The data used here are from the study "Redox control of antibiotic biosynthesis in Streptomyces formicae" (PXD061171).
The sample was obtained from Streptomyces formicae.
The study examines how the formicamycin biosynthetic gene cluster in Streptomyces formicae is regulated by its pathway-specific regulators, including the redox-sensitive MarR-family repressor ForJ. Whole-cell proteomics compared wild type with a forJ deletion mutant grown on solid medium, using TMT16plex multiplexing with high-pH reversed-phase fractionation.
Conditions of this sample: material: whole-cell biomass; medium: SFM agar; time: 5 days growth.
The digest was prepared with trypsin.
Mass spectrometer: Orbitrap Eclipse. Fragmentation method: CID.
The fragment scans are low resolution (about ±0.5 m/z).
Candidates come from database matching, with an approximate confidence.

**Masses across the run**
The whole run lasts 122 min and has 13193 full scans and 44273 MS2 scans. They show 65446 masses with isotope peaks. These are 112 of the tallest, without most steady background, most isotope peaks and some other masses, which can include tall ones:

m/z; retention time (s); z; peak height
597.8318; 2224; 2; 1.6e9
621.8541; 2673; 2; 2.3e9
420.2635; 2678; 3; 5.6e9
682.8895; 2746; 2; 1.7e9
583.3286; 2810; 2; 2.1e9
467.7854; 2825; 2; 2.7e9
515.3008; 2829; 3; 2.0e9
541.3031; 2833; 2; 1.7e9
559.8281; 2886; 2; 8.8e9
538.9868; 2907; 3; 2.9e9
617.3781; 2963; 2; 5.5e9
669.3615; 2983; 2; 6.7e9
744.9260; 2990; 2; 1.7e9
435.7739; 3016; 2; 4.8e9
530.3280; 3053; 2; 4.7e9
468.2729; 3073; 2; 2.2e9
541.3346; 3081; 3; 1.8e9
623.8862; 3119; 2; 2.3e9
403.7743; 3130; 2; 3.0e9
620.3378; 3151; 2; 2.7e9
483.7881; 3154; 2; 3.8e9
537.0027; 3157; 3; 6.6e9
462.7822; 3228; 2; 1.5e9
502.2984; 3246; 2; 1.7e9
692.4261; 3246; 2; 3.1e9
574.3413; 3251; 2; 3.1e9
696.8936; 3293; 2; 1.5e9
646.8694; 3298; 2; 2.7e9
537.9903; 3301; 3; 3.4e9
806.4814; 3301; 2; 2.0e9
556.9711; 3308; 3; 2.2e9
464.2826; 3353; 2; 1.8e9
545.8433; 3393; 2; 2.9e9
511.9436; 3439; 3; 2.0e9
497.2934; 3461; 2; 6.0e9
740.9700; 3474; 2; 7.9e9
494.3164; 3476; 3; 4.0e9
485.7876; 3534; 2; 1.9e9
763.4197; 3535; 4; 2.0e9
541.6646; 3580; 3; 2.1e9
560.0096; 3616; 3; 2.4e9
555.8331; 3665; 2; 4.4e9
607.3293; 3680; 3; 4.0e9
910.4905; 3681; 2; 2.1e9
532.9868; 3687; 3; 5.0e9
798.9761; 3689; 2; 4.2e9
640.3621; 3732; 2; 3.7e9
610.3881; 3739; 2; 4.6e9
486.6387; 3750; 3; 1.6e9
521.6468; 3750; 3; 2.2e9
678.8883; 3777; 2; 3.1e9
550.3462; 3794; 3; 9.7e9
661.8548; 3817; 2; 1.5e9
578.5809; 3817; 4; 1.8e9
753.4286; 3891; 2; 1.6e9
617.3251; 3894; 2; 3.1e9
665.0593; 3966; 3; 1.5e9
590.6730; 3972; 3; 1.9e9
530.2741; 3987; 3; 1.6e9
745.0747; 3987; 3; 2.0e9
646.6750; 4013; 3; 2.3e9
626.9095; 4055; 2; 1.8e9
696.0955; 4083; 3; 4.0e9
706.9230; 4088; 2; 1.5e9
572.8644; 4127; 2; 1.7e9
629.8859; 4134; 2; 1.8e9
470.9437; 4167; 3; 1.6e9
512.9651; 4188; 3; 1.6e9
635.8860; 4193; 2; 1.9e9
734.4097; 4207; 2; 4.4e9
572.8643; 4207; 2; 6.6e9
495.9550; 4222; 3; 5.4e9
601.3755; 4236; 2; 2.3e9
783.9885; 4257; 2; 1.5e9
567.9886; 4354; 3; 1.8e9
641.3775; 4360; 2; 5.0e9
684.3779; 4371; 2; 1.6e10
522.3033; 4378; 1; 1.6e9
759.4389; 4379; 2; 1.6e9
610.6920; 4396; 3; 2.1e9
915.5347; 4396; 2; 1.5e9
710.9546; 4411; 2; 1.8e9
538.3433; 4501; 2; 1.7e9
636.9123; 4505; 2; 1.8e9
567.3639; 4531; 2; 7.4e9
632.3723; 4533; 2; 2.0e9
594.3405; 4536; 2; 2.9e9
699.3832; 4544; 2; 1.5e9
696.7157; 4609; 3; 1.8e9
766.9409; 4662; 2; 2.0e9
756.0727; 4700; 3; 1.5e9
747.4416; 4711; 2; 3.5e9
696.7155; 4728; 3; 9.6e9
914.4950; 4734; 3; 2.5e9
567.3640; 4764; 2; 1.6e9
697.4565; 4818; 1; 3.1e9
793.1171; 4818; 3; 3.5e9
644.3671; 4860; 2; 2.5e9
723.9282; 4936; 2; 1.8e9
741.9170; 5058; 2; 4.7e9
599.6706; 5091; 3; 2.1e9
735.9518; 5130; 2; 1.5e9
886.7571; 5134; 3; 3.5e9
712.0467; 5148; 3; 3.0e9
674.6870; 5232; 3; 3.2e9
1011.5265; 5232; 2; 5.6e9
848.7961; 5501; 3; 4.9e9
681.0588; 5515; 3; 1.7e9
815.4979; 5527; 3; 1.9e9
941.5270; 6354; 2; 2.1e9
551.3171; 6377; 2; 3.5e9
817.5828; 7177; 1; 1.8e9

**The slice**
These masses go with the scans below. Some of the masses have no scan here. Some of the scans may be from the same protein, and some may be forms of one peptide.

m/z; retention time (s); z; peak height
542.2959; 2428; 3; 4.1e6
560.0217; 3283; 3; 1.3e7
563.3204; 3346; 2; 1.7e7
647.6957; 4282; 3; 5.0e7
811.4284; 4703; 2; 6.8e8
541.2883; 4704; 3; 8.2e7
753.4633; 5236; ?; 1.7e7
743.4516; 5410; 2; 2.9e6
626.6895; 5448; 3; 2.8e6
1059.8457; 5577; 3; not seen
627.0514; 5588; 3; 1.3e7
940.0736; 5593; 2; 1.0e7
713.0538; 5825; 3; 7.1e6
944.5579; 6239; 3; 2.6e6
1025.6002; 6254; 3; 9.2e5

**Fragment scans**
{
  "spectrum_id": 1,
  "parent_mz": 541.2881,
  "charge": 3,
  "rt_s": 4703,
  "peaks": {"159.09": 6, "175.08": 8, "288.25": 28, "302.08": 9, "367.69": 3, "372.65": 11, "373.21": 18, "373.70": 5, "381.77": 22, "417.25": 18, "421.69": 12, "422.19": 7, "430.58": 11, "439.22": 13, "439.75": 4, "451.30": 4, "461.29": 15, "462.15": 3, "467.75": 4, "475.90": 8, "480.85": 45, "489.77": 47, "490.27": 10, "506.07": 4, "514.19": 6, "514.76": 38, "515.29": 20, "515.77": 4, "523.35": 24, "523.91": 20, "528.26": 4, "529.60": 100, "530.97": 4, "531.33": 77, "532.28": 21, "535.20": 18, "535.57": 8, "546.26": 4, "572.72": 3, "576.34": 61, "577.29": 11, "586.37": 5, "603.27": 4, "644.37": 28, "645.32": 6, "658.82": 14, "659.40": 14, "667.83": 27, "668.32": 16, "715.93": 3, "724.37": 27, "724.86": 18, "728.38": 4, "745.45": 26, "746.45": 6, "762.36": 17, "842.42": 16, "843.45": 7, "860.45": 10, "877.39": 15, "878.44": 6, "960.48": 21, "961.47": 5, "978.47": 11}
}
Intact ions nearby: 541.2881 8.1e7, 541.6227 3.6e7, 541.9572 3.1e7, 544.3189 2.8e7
Annotated peaks: 159.09 (imm(W)), 175.08 (y1), 288.25 (y2), 373.21 (y6(2+)), 417.25 (y3), 421.69 (y7-H2O(2+)), 439.22 (b5(2+)), 461.29 (b2), 462.15 (b2 isotope), 480.85 (b6-H2O(2+)), 489.77 (b6(2+)), 514.76 (y8-H2O(2+)), 523.91 (y8(2+)), 531.33 (y4), 532.28 (y4 isotope), 535.57 (parent-H2O(3+)), 546.26 (b7(2+)), 576.34 (b3), 577.29 (b3 isotope), 603.27 (b8(2+)), 644.37 (y5), 645.32 (y5 isotope), 658.82 (b9-H2O(2+)), 667.83 (b9(2+)), 724.37 (b10(2+)), 728.38 (y6-NH3), 745.45 (y6), 746.45 (y6 isotope), 762.36 (b4), 842.42 (y7-H2O), 860.45 (y7), 877.39 (b5), 878.44 (b5 isotope), 960.48 (b6-H2O), 961.47 (b6-H2O isotope), 978.47 (b6)
Likeliest peptide: [+304.2071]-GVDWDTLNEIR
Confidence: 99%
Other contenders: n/a
Source protein: Transcriptional regulator, PadR family (KY5_1097c, A0A291Q3Q1)

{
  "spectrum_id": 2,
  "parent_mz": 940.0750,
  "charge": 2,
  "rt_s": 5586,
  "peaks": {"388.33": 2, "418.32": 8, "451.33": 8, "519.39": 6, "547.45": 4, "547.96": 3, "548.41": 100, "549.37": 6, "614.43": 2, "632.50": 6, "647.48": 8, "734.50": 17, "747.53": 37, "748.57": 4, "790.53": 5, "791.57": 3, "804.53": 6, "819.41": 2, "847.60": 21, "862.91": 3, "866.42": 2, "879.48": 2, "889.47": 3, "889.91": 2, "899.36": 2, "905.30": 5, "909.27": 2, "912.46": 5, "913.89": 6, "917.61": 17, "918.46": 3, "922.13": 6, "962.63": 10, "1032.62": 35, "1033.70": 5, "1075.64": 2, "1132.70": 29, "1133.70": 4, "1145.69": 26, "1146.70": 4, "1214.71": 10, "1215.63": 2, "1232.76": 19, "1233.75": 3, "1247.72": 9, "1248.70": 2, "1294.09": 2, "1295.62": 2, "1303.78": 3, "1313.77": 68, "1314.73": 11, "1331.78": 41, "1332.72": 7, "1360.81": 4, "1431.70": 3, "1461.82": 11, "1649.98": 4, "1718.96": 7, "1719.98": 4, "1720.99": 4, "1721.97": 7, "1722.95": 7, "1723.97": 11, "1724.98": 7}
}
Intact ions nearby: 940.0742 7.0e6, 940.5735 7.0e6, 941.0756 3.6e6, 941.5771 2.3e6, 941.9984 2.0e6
Annotated peaks: 418.32 (b1), 451.33 (y1), 519.39 (b2), 548.41 (y2), 549.37 (y2 isotope), 614.43 (b3-H2O), 632.50 (b3), 647.48 (y3), 734.50 (y4), 747.53 (b4), 748.57 (b4 isotope), 804.53 (b5), 847.60 (y5), 1032.62 (b7), 1033.70 (b7 isotope), 1075.64 (y7), 1132.70 (y8), 1133.70 (y8 isotope), 1145.69 (b8), 1146.70 (b8 isotope), 1214.71 (b9-H2O), 1215.63 (b9-H2O isotope), 1232.76 (b9), 1233.75 (b9 isotope), 1247.72 (y9), 1248.70 (y9 isotope), 1303.78 (a10), 1313.77 (b10-H2O), 1314.73 (b10-H2O isotope), 1331.78 (b10), 1332.72 (b10 isotope), 1360.81 (y10), 1461.82 (y11)
Likeliest peptide: [+304.2071]-LTIDGVEISVPK[+304.2071]
Confidence: 99%
Other contenders: n/a
Source protein: NADH-quinone oxidoreductase (J4032_03370, A0ABY3WLF5)

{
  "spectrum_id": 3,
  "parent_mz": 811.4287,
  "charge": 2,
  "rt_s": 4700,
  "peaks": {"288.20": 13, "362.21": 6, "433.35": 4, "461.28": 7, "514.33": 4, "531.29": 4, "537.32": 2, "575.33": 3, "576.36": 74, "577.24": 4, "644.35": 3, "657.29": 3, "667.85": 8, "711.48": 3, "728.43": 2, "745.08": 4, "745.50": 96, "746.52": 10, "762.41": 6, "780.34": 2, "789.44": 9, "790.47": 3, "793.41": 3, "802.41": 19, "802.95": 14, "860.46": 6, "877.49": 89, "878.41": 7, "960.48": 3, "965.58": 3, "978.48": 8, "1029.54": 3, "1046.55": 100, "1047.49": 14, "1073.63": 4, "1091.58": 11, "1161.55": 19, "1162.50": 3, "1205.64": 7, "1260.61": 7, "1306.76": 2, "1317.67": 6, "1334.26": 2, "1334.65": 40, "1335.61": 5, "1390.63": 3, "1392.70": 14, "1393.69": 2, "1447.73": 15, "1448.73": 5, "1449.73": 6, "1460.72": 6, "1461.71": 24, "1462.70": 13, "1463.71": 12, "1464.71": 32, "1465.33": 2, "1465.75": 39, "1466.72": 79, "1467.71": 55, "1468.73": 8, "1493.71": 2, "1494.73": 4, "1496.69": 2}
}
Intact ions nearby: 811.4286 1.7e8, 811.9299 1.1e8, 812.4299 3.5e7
The same neutral mass as scan 1, at another charge and at about the same time. Shared peaks include that scan's b4, b5, b6, y2, y4, y5, y6 and y7.
Annotated peaks: 288.20 (y2), 362.21 (b1), 433.35 (a2), 461.28 (b2), 514.33 (y4-NH3), 531.29 (y4), 576.36 (b3), 577.24 (b3 isotope), 644.35 (y5), 728.43 (y6-NH3), 745.50 (y6), 746.52 (y6 isotope), 762.41 (b4), 802.41 (parent-H2O(2+)), 860.46 (y7), 877.49 (b5), 878.41 (b5 isotope), 960.48 (b6-H2O), 978.48 (b6), 1029.54 (y8-NH3), 1046.55 (y8), 1047.49 (y8 isotope), 1073.63 (b7-H2O), 1091.58 (b7), 1161.55 (y9), 1162.50 (y9 isotope), 1205.64 (b8), 1260.61 (y10), 1306.76 (a9), 1317.67 (b9-NH3), 1334.65 (b9), 1335.61 (b9 isotope), 1447.73 (b10), 1448.73 (b10 isotope)
Likeliest peptide: [+304.2071]-GVDWDTLNEIR
Confidence: 99%
Other contenders: n/a
Source protein: Transcriptional regulator, PadR family (KY5_1097c, A0A291Q3Q1)

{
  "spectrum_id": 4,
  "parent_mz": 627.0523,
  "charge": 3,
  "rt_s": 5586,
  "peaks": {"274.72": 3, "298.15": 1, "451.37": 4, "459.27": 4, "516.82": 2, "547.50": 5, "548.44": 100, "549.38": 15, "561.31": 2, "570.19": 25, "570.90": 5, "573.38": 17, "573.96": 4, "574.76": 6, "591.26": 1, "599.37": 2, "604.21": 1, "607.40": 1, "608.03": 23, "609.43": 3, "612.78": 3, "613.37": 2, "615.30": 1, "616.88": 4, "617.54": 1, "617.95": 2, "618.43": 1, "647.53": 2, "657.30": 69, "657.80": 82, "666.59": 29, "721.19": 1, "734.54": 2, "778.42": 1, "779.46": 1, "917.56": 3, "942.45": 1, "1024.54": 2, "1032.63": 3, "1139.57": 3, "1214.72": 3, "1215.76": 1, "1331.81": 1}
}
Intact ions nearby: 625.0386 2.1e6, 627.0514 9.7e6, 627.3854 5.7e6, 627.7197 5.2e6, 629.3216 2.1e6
Same neutral mass as scan 2, at another charge and at about the same time. Shared peaks include that scan's b7, b10, y1, y2 and y4.
Annotated peaks: 274.72 (y2(2+)), 451.37 (y1), 548.44 (y2), 549.38 (y2 isotope), 573.38 (b8(2+)), 608.03 (b9-H2O(2+)), 616.88 (b9(2+)), 657.80 (b10-H2O(2+)), 666.59 (b10(2+)), 734.54 (y4), 1032.63 (b7), 1214.72 (b9-H2O), 1215.76 (b9-H2O isotope), 1331.81 (b10)
Likeliest peptide: [+304.2071]-LTIDGVEISVPK[+304.2071]
Confidence: 85%
Other contenders: something else (prob. 15%)
Source protein: NADH-quinone oxidoreductase (J4032_03370, A0ABY3WLF5)

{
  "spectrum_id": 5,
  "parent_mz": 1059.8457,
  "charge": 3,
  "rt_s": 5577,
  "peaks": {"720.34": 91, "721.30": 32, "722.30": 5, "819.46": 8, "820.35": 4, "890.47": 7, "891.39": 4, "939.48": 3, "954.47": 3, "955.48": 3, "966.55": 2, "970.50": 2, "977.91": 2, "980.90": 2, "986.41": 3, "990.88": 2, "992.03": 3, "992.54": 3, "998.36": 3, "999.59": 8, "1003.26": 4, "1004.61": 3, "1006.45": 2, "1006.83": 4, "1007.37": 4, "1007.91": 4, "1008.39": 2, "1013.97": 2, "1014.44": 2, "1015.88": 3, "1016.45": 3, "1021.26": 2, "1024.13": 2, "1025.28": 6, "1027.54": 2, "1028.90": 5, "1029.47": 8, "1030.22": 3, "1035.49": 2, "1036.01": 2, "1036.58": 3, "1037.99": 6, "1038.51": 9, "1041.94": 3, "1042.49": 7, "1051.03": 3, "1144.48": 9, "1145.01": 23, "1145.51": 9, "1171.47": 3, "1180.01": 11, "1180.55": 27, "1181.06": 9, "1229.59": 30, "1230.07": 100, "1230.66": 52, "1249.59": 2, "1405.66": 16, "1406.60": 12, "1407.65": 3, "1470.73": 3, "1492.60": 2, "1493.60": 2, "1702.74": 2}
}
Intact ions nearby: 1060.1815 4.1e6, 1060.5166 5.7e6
Annotated peaks: 720.34 (y6), 721.30 (y6 isotope), 819.46 (y7), 820.35 (y7 isotope), 890.47 (y8), 1029.47 (y20(2+)), 1145.01 (b19(2+)), 1180.55 (b20(2+)), 1230.07 (b21(2+)), 1249.59 (b8), 1405.66 (b10), 1406.60 (b10 isotope), 1492.60 (b11), 1702.74 (b13)
Likeliest peptide: [+304.2071]-AAWEENDEGVSPLDAASQIAVPEFDGR
Confidence: 90%
Other contenders: n/a
Source protein: CobN component of cobalt chelatase involved in B12 biosynthesis (KY5_6081c, A0A291QHA5)

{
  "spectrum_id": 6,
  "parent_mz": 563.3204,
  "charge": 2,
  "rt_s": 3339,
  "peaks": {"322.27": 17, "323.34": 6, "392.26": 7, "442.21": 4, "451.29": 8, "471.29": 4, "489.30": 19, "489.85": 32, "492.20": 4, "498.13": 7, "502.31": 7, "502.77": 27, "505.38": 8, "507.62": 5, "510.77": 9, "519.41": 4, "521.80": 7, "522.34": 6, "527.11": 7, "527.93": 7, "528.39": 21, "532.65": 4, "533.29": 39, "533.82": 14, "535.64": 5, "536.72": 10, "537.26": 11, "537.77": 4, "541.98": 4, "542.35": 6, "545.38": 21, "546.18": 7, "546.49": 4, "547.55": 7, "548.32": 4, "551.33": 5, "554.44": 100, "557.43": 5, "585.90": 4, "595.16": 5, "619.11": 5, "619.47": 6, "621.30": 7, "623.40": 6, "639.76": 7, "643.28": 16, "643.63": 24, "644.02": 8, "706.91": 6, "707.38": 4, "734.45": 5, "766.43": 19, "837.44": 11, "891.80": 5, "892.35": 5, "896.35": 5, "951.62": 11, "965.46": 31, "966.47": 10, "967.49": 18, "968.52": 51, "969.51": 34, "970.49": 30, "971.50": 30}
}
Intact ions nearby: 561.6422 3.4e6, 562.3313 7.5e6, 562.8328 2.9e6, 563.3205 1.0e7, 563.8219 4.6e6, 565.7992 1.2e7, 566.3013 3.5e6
Annotated peaks: 392.26 (b1), 505.38 (b2), 554.44 (parent-H2O(2+)), 619.47 (b4), 621.30 (y6), 734.45 (y7), 766.43 (b5), 837.44 (b6), 951.62 (b7)
Likeliest peptide: [+304.2071]-SLGGFANR
Confidence: 95%
Other contenders: n/a
Source protein: UDP-glucose:sterol glucosyltransferase (KY5_7801, A0A291QM89)

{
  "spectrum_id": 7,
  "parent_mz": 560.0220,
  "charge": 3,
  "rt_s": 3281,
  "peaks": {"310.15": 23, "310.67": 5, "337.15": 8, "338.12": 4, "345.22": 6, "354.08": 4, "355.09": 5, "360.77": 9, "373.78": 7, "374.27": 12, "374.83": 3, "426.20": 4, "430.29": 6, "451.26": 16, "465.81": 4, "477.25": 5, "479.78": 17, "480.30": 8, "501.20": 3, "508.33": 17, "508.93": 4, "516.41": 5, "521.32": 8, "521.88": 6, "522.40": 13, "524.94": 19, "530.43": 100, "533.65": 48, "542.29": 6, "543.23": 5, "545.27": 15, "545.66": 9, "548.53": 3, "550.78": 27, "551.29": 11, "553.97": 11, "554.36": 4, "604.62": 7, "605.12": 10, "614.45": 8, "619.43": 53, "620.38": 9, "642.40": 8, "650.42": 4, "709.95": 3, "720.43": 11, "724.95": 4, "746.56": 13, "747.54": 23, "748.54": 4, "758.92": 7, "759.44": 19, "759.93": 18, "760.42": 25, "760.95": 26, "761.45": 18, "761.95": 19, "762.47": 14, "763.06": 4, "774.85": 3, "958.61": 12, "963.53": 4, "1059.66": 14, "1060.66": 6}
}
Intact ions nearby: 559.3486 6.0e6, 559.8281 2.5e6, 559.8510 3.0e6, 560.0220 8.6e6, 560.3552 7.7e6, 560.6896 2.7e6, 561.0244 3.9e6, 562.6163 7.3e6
Annotated peaks: 345.22 (b3(2+)), 360.77 (y4(2+)), 430.29 (b5(2+)), 451.26 (y1), 479.78 (b6(2+)), 522.40 (y2), 530.43 (b7(2+)), 614.45 (b9(2+)), 619.43 (y3), 620.38 (y3 isotope), 720.43 (y4), 958.61 (b6), 1059.66 (b7), 1060.66 (b7 isotope)
Likeliest peptide: [+304.2071]-RVEVAVTPAK[+304.2071]
Confidence: 99%
Other contenders: n/a
Source protein: Maltodextrin glucosidase (KY5_1495c, A0A291Q4T6)

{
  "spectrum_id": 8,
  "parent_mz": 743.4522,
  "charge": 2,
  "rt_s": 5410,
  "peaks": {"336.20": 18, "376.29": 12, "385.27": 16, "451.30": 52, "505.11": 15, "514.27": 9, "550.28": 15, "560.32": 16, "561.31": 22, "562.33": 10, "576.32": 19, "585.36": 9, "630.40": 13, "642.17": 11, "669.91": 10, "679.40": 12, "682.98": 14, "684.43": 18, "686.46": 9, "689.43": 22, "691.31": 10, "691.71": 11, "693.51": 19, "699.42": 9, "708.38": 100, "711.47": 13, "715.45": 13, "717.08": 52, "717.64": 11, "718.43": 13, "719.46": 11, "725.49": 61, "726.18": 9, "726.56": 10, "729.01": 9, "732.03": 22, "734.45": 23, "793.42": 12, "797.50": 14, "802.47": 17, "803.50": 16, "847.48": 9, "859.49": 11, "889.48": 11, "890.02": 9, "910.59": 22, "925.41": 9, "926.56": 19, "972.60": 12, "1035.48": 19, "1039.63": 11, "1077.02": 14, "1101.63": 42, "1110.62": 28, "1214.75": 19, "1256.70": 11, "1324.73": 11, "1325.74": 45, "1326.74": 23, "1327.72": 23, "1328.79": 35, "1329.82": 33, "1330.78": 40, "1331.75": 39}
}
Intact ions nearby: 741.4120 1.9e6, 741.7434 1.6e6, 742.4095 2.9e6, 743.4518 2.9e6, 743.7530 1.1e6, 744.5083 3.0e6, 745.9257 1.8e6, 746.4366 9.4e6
Annotated peaks: 376.29 (b1), 385.27 (y3), 514.27 (y4), 576.32 (b3), 684.43 (y6), 689.43 (b4), 734.45 (parent-H2O(2+)), 797.50 (y7), 802.47 (b5), 859.49 (b6), 910.59 (y8), 972.60 (b7), 1039.63 (y9), 1101.63 (b8), 1110.62 (y10), 1214.75 (b9)
Likeliest peptide: [+304.2071]-AAELLGIEIPR
Confidence: 99%
Other contenders: n/a
Source protein: NADH-quinone oxidoreductase (J4032_03370, A0ABY3WLF5)

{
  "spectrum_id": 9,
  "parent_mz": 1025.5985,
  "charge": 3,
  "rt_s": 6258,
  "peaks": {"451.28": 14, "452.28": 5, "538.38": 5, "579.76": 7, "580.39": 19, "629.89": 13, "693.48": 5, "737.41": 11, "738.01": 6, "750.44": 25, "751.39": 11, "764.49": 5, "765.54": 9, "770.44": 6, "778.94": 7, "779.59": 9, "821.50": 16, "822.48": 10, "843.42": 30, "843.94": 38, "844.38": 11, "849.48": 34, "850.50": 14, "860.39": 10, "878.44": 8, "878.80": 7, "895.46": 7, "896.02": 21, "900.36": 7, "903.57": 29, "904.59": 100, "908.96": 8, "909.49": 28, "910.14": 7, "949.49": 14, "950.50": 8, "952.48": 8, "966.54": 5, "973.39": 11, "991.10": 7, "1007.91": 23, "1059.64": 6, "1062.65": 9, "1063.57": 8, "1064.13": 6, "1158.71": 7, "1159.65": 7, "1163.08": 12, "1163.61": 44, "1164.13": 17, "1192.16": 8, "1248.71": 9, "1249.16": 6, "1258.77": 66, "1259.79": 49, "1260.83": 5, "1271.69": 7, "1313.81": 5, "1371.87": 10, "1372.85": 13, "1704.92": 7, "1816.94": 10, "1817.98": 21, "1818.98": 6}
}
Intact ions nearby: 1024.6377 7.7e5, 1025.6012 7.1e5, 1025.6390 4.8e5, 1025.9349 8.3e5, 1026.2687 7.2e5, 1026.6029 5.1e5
Annotated peaks: 451.28 (y1), 452.28 (y1 isotope), 580.39 (y2), 629.89 (y9(2+)), 693.48 (y3), 737.41 (b12(2+)), 750.44 (y4), 751.39 (y4 isotope), 778.94 (b13-H2O(2+)), 821.50 (y5), 822.48 (y5 isotope), 843.94 (b14-H2O(2+)), 849.48 (b6), 850.50 (b6 isotope), 909.49 (b15(2+)), 949.49 (y6), 950.50 (y6 isotope), 1059.64 (b8), 1062.65 (y7), 1158.71 (b9), 1163.61 (b20(2+)), 1192.16 (b21(2+)), 1248.71 (b22(2+)), 1258.77 (y9), 1259.79 (y9 isotope), 1271.69 (b10), 1371.87 (y10), 1816.94 (b15)
Likeliest peptide: [+304.2071]-ATASTLPIVLDSTELPVLQAGLEK[+304.2071]
Confidence: 99%
Other contenders: n/a
Source protein: Methionine synthase (KY5_1460c, A0A291Q4M2)

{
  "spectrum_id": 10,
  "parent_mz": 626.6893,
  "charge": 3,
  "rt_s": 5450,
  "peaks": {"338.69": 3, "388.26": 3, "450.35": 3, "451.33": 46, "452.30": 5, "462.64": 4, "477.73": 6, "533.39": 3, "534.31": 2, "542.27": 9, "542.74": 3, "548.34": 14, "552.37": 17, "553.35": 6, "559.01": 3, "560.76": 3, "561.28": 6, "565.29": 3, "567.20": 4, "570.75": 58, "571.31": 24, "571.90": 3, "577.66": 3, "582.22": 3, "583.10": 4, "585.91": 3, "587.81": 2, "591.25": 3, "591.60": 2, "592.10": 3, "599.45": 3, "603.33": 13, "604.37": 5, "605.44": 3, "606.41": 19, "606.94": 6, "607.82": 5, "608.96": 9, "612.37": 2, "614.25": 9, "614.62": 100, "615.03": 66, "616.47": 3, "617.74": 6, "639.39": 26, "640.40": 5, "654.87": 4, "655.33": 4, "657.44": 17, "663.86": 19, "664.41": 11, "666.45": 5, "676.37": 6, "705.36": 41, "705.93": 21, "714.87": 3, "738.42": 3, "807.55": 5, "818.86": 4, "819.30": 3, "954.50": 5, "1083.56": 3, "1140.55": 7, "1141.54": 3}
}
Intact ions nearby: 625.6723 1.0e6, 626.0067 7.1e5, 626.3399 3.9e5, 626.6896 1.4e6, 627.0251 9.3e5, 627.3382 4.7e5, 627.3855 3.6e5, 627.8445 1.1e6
Annotated peaks: 451.33 (y1), 452.30 (y1 isotope), 542.27 (b6(2+)), 548.34 (b2-NH3), 552.37 (y2), 553.35 (y2 isotope), 565.29 (b2), 570.75 (b7(2+)), 639.39 (y3), 640.40 (y3 isotope), 657.44 (y9(2+)), 663.86 (b9(2+)), 666.45 (a3), 676.37 (b3-H2O), 705.36 (b10-H2O(2+)), 738.42 (y4), 807.55 (b4), 954.50 (b5), 1083.56 (b6), 1140.55 (b7), 1141.54 (b7 isotope)
Likeliest peptide: [+304.2071]-LM[+15.9949]ELFEGVSTK[+304.2071]
Confidence: 99%
Other contenders: n/a
Source protein: Methionine synthase (KY5_1460c, A0A291Q4M2)

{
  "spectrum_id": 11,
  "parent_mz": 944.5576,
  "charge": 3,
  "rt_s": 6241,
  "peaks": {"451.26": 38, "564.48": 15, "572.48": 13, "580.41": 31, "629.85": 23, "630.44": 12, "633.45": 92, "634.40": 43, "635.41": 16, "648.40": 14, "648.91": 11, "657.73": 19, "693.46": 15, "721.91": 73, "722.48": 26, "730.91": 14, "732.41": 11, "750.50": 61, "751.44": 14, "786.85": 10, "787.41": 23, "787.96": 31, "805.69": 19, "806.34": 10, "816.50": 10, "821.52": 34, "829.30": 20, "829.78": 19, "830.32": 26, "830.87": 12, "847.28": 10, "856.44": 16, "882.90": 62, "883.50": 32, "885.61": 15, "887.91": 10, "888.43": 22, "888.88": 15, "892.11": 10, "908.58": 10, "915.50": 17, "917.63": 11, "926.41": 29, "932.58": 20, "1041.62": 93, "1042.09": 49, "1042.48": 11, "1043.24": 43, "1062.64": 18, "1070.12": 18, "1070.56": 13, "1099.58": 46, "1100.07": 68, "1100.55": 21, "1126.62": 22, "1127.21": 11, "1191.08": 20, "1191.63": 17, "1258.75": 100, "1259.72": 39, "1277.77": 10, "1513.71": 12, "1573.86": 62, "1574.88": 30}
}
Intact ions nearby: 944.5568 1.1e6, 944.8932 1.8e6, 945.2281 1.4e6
Compared with scan 9, the neutral mass is about 243.12 Da lighter. Recurring here: that scan's y1, y2, y3, y4, y5, y7, y9 and y9(2+). Moved by the same mass, divided by the ion's charge: that scan's b8 to 816.50 (b5 here), b9 to 915.50 (b6 here), b15 to 1573.86 (b12 here), b20(2+) to 1041.62 (b17(2+) here), b21(2+) to 1070.12 (b18(2+) here).
Annotated peaks: 451.26 (y1), 580.41 (y2), 629.85 (y9(2+)), 693.46 (y3), 721.91 (b11-H2O(2+)), 730.91 (b11(2+)), 732.41 (y4-H2O), 750.50 (y4), 751.44 (y4 isotope), 787.41 (b12(2+)), 816.50 (b5), 821.52 (y5), 885.61 (b14(2+)), 915.50 (b6), 1041.62 (b17(2+)), 1062.64 (y7), 1070.12 (b18(2+)), 1126.62 (b19(2+)), 1191.08 (b20(2+)), 1258.75 (y9), 1259.72 (y9 isotope), 1573.86 (b12), 1574.88 (b12 isotope)
Likeliest peptide: [+304.2071]-STLPIVLDSTELPVLQAGLEK[+304.2071]
Confidence: 90%
Other contenders: n/a
Source protein: Methionine synthase (KY5_1460c, A0A291Q4M2)

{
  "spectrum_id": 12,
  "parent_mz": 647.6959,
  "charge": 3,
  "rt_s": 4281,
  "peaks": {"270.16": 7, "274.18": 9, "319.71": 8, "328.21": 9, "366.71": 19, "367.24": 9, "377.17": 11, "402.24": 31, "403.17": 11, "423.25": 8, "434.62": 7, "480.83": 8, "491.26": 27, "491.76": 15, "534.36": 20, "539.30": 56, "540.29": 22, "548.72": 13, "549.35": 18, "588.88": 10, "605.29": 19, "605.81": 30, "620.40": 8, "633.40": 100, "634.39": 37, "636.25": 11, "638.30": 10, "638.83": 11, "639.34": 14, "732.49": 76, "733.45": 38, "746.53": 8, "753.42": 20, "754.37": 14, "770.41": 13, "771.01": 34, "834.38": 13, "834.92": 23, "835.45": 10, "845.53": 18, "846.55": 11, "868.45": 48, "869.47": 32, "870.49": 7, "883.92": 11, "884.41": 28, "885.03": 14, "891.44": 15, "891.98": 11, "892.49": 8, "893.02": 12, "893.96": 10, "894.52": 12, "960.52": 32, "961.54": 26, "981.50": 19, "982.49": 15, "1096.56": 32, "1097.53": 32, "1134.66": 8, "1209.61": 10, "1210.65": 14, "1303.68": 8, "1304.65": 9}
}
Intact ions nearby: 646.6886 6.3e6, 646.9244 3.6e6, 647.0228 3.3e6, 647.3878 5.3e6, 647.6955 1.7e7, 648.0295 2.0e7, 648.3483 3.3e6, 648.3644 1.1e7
Annotated peaks: 270.16 (y4(2+)), 274.18 (y2), 319.71 (y5(2+)), 377.17 (y6(2+)), 402.24 (y3), 403.17 (y3 isotope), 434.62 (y7(2+)), 480.83 (b7(2+)), 491.26 (y8(2+)), 534.36 (b3), 539.30 (y4), 540.29 (y4 isotope), 548.72 (y9(2+)), 605.81 (y10(2+)), 620.40 (y5-H2O), 633.40 (b4), 634.39 (b4 isotope), 638.30 (y5), 732.49 (b5), 733.45 (b5 isotope), 753.42 (y6), 770.41 (b12(2+)), 834.92 (b13(2+)), 845.53 (b6), 846.55 (b6 isotope), 868.45 (y7), 869.47 (y7 isotope), 883.92 (b14(2+)), 960.52 (b7), 981.50 (y8), 982.49 (y8 isotope), 1096.56 (y9), 1209.61 (y10), 1303.68 (b10)
Likeliest peptide: [+304.2071]-TAGVVLDLDDVHQVR
Confidence: 99%
Other contenders: n/a
Source protein: Diacylglycerol O-acyltransferase (KY5_7376, A0A291QLP0)

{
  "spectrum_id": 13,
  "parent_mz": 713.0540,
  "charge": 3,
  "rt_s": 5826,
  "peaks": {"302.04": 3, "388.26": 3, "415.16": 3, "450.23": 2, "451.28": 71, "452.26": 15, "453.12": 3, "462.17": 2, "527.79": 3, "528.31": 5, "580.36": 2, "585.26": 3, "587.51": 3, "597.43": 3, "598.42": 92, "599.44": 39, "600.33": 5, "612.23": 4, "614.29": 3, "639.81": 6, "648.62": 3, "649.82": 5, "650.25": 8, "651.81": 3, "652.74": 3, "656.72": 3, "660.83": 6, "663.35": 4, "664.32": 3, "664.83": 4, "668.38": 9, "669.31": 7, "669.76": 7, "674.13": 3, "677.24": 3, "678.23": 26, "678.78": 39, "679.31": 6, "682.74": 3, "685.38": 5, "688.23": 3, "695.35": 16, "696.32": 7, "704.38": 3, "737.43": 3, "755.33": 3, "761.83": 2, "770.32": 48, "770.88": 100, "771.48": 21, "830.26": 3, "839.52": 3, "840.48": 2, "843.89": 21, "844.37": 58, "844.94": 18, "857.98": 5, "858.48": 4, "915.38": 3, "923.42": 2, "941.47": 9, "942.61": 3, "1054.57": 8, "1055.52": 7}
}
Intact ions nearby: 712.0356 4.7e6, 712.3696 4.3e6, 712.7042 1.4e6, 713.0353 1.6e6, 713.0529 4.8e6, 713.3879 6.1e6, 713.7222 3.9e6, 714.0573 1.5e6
Annotated peaks: 451.28 (y1), 452.26 (y1 isotope), 527.79 (b6(2+)), 597.43 (b2), 598.42 (y2), 599.44 (y2 isotope), 649.82 (b8(2+)), 668.38 (b3), 678.78 (b9(2+)), 737.43 (b4-H2O), 755.33 (b4), 770.32 (b11(2+)), 839.52 (y5), 844.37 (b12(2+)), 941.47 (b5), 942.61 (b5 isotope), 1054.57 (b6)
Likeliest peptide: [+304.2071]-EYASWLDEGALFK[+304.2071]
Confidence: 99%
Other contenders: n/a
Source protein: Methionine synthase (KY5_1460c, A0A291Q4M2)

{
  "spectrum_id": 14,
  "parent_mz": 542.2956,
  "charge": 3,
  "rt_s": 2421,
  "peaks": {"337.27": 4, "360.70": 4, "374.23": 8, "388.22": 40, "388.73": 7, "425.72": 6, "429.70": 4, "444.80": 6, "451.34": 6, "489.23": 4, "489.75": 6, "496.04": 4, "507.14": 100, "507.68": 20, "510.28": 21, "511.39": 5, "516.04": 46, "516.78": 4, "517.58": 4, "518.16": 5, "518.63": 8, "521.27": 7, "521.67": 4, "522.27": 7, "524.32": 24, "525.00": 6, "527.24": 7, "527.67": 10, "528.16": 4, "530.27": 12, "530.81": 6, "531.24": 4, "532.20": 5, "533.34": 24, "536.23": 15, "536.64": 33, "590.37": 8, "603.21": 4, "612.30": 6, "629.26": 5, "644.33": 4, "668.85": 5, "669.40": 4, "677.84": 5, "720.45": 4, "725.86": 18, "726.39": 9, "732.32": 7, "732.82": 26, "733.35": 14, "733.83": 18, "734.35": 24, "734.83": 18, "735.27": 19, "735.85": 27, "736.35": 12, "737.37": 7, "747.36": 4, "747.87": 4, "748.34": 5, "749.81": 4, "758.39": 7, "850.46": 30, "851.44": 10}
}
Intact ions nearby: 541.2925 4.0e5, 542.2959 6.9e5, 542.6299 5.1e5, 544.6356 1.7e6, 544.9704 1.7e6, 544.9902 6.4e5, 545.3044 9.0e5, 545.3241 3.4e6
Annotated peaks: 388.22 (b4(2+)), 489.23 (y4), 536.64 (parent-H2O(3+)), 590.37 (y5), 725.86 (b10(2+)), 850.46 (y7), 851.44 (y7 isotope)
Likeliest peptide: [+304.2071]-RQGEPYTSINR
Confidence: 99%
Other contenders: n/a
Source protein: Maltodextrin glucosidase (KY5_1495c, A0A291Q4T6)

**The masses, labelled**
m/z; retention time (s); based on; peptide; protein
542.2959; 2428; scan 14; [+304.2071]-RQGEPYTSINR; Maltodextrin glucosidase (A0A291Q4T6)
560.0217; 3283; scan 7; [+304.2071]-RVEVAVTPAK[+304.2071]; Maltodextrin glucosidase (A0A291Q4T6)
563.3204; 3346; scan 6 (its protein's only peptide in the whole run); [+304.2071]-SLGGFANR; UDP-glucose:sterol glucosyltransferase (A0A291QM89) (rests on one peptide)
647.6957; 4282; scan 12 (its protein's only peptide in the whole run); [+304.2071]-TAGVVLDLDDVHQVR; Diacylglycerol O-acyltransferase (A0A291QLP0) (rests on one peptide)
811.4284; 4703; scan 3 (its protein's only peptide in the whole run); [+304.2071]-GVDWDTLNEIR; Transcriptional regulator, PadR family (A0A291Q3Q1) (rests on one peptide)
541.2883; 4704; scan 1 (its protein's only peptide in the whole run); [+304.2071]-GVDWDTLNEIR; Transcriptional regulator, PadR family (A0A291Q3Q1) (rests on one peptide)
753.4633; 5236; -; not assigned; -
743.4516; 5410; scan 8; [+304.2071]-AAELLGIEIPR; NADH-quinone oxidoreductase (A0ABY3WLF5)
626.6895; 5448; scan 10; [+304.2071]-LM[+15.9949]ELFEGVSTK[+304.2071]; Methionine synthase (A0A291Q4M2)
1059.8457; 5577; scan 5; [+304.2071]-AAWEENDEGVSPLDAASQIAVPEFDGR; CobN component of cobalt chelatase involved in B12 biosynthesis (A0A291QHA5)
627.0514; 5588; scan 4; [+304.2071]-LTIDGVEISVPK[+304.2071]; NADH-quinone oxidoreductase (A0ABY3WLF5)
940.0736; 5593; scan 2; [+304.2071]-LTIDGVEISVPK[+304.2071]; NADH-quinone oxidoreductase (A0ABY3WLF5)
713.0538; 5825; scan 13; [+304.2071]-EYASWLDEGALFK[+304.2071]; Methionine synthase (A0A291Q4M2)
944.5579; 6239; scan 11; [+304.2071]-STLPIVLDSTELPVLQAGLEK[+304.2071]; Methionine synthase (A0A291Q4M2)
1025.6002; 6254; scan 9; [+304.2071]-ATASTLPIVLDSTELPVLQAGLEK[+304.2071]; Methionine synthase (A0A291Q4M2)

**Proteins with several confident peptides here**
- Scans 2, 4 and 8: 2 peptides of NADH-quinone oxidoreductase (J4032_03370, A0ABY3WLF5). These scans cover residues 23-34 and 41-51 of its 844 residues.
- Scans 7 and 14: 2 peptides of Maltodextrin glucosidase (KY5_1495c, A0A291Q4T6). These scans cover residues 481-491 and 827-836 of its 1019 residues.
- Scans 9, 10, 11 and 13: 4 peptides of Methionine synthase (KY5_1460c, A0A291Q4M2). These scans cover residues 430-453, 641-651 and 942-954 of its 1187 residues.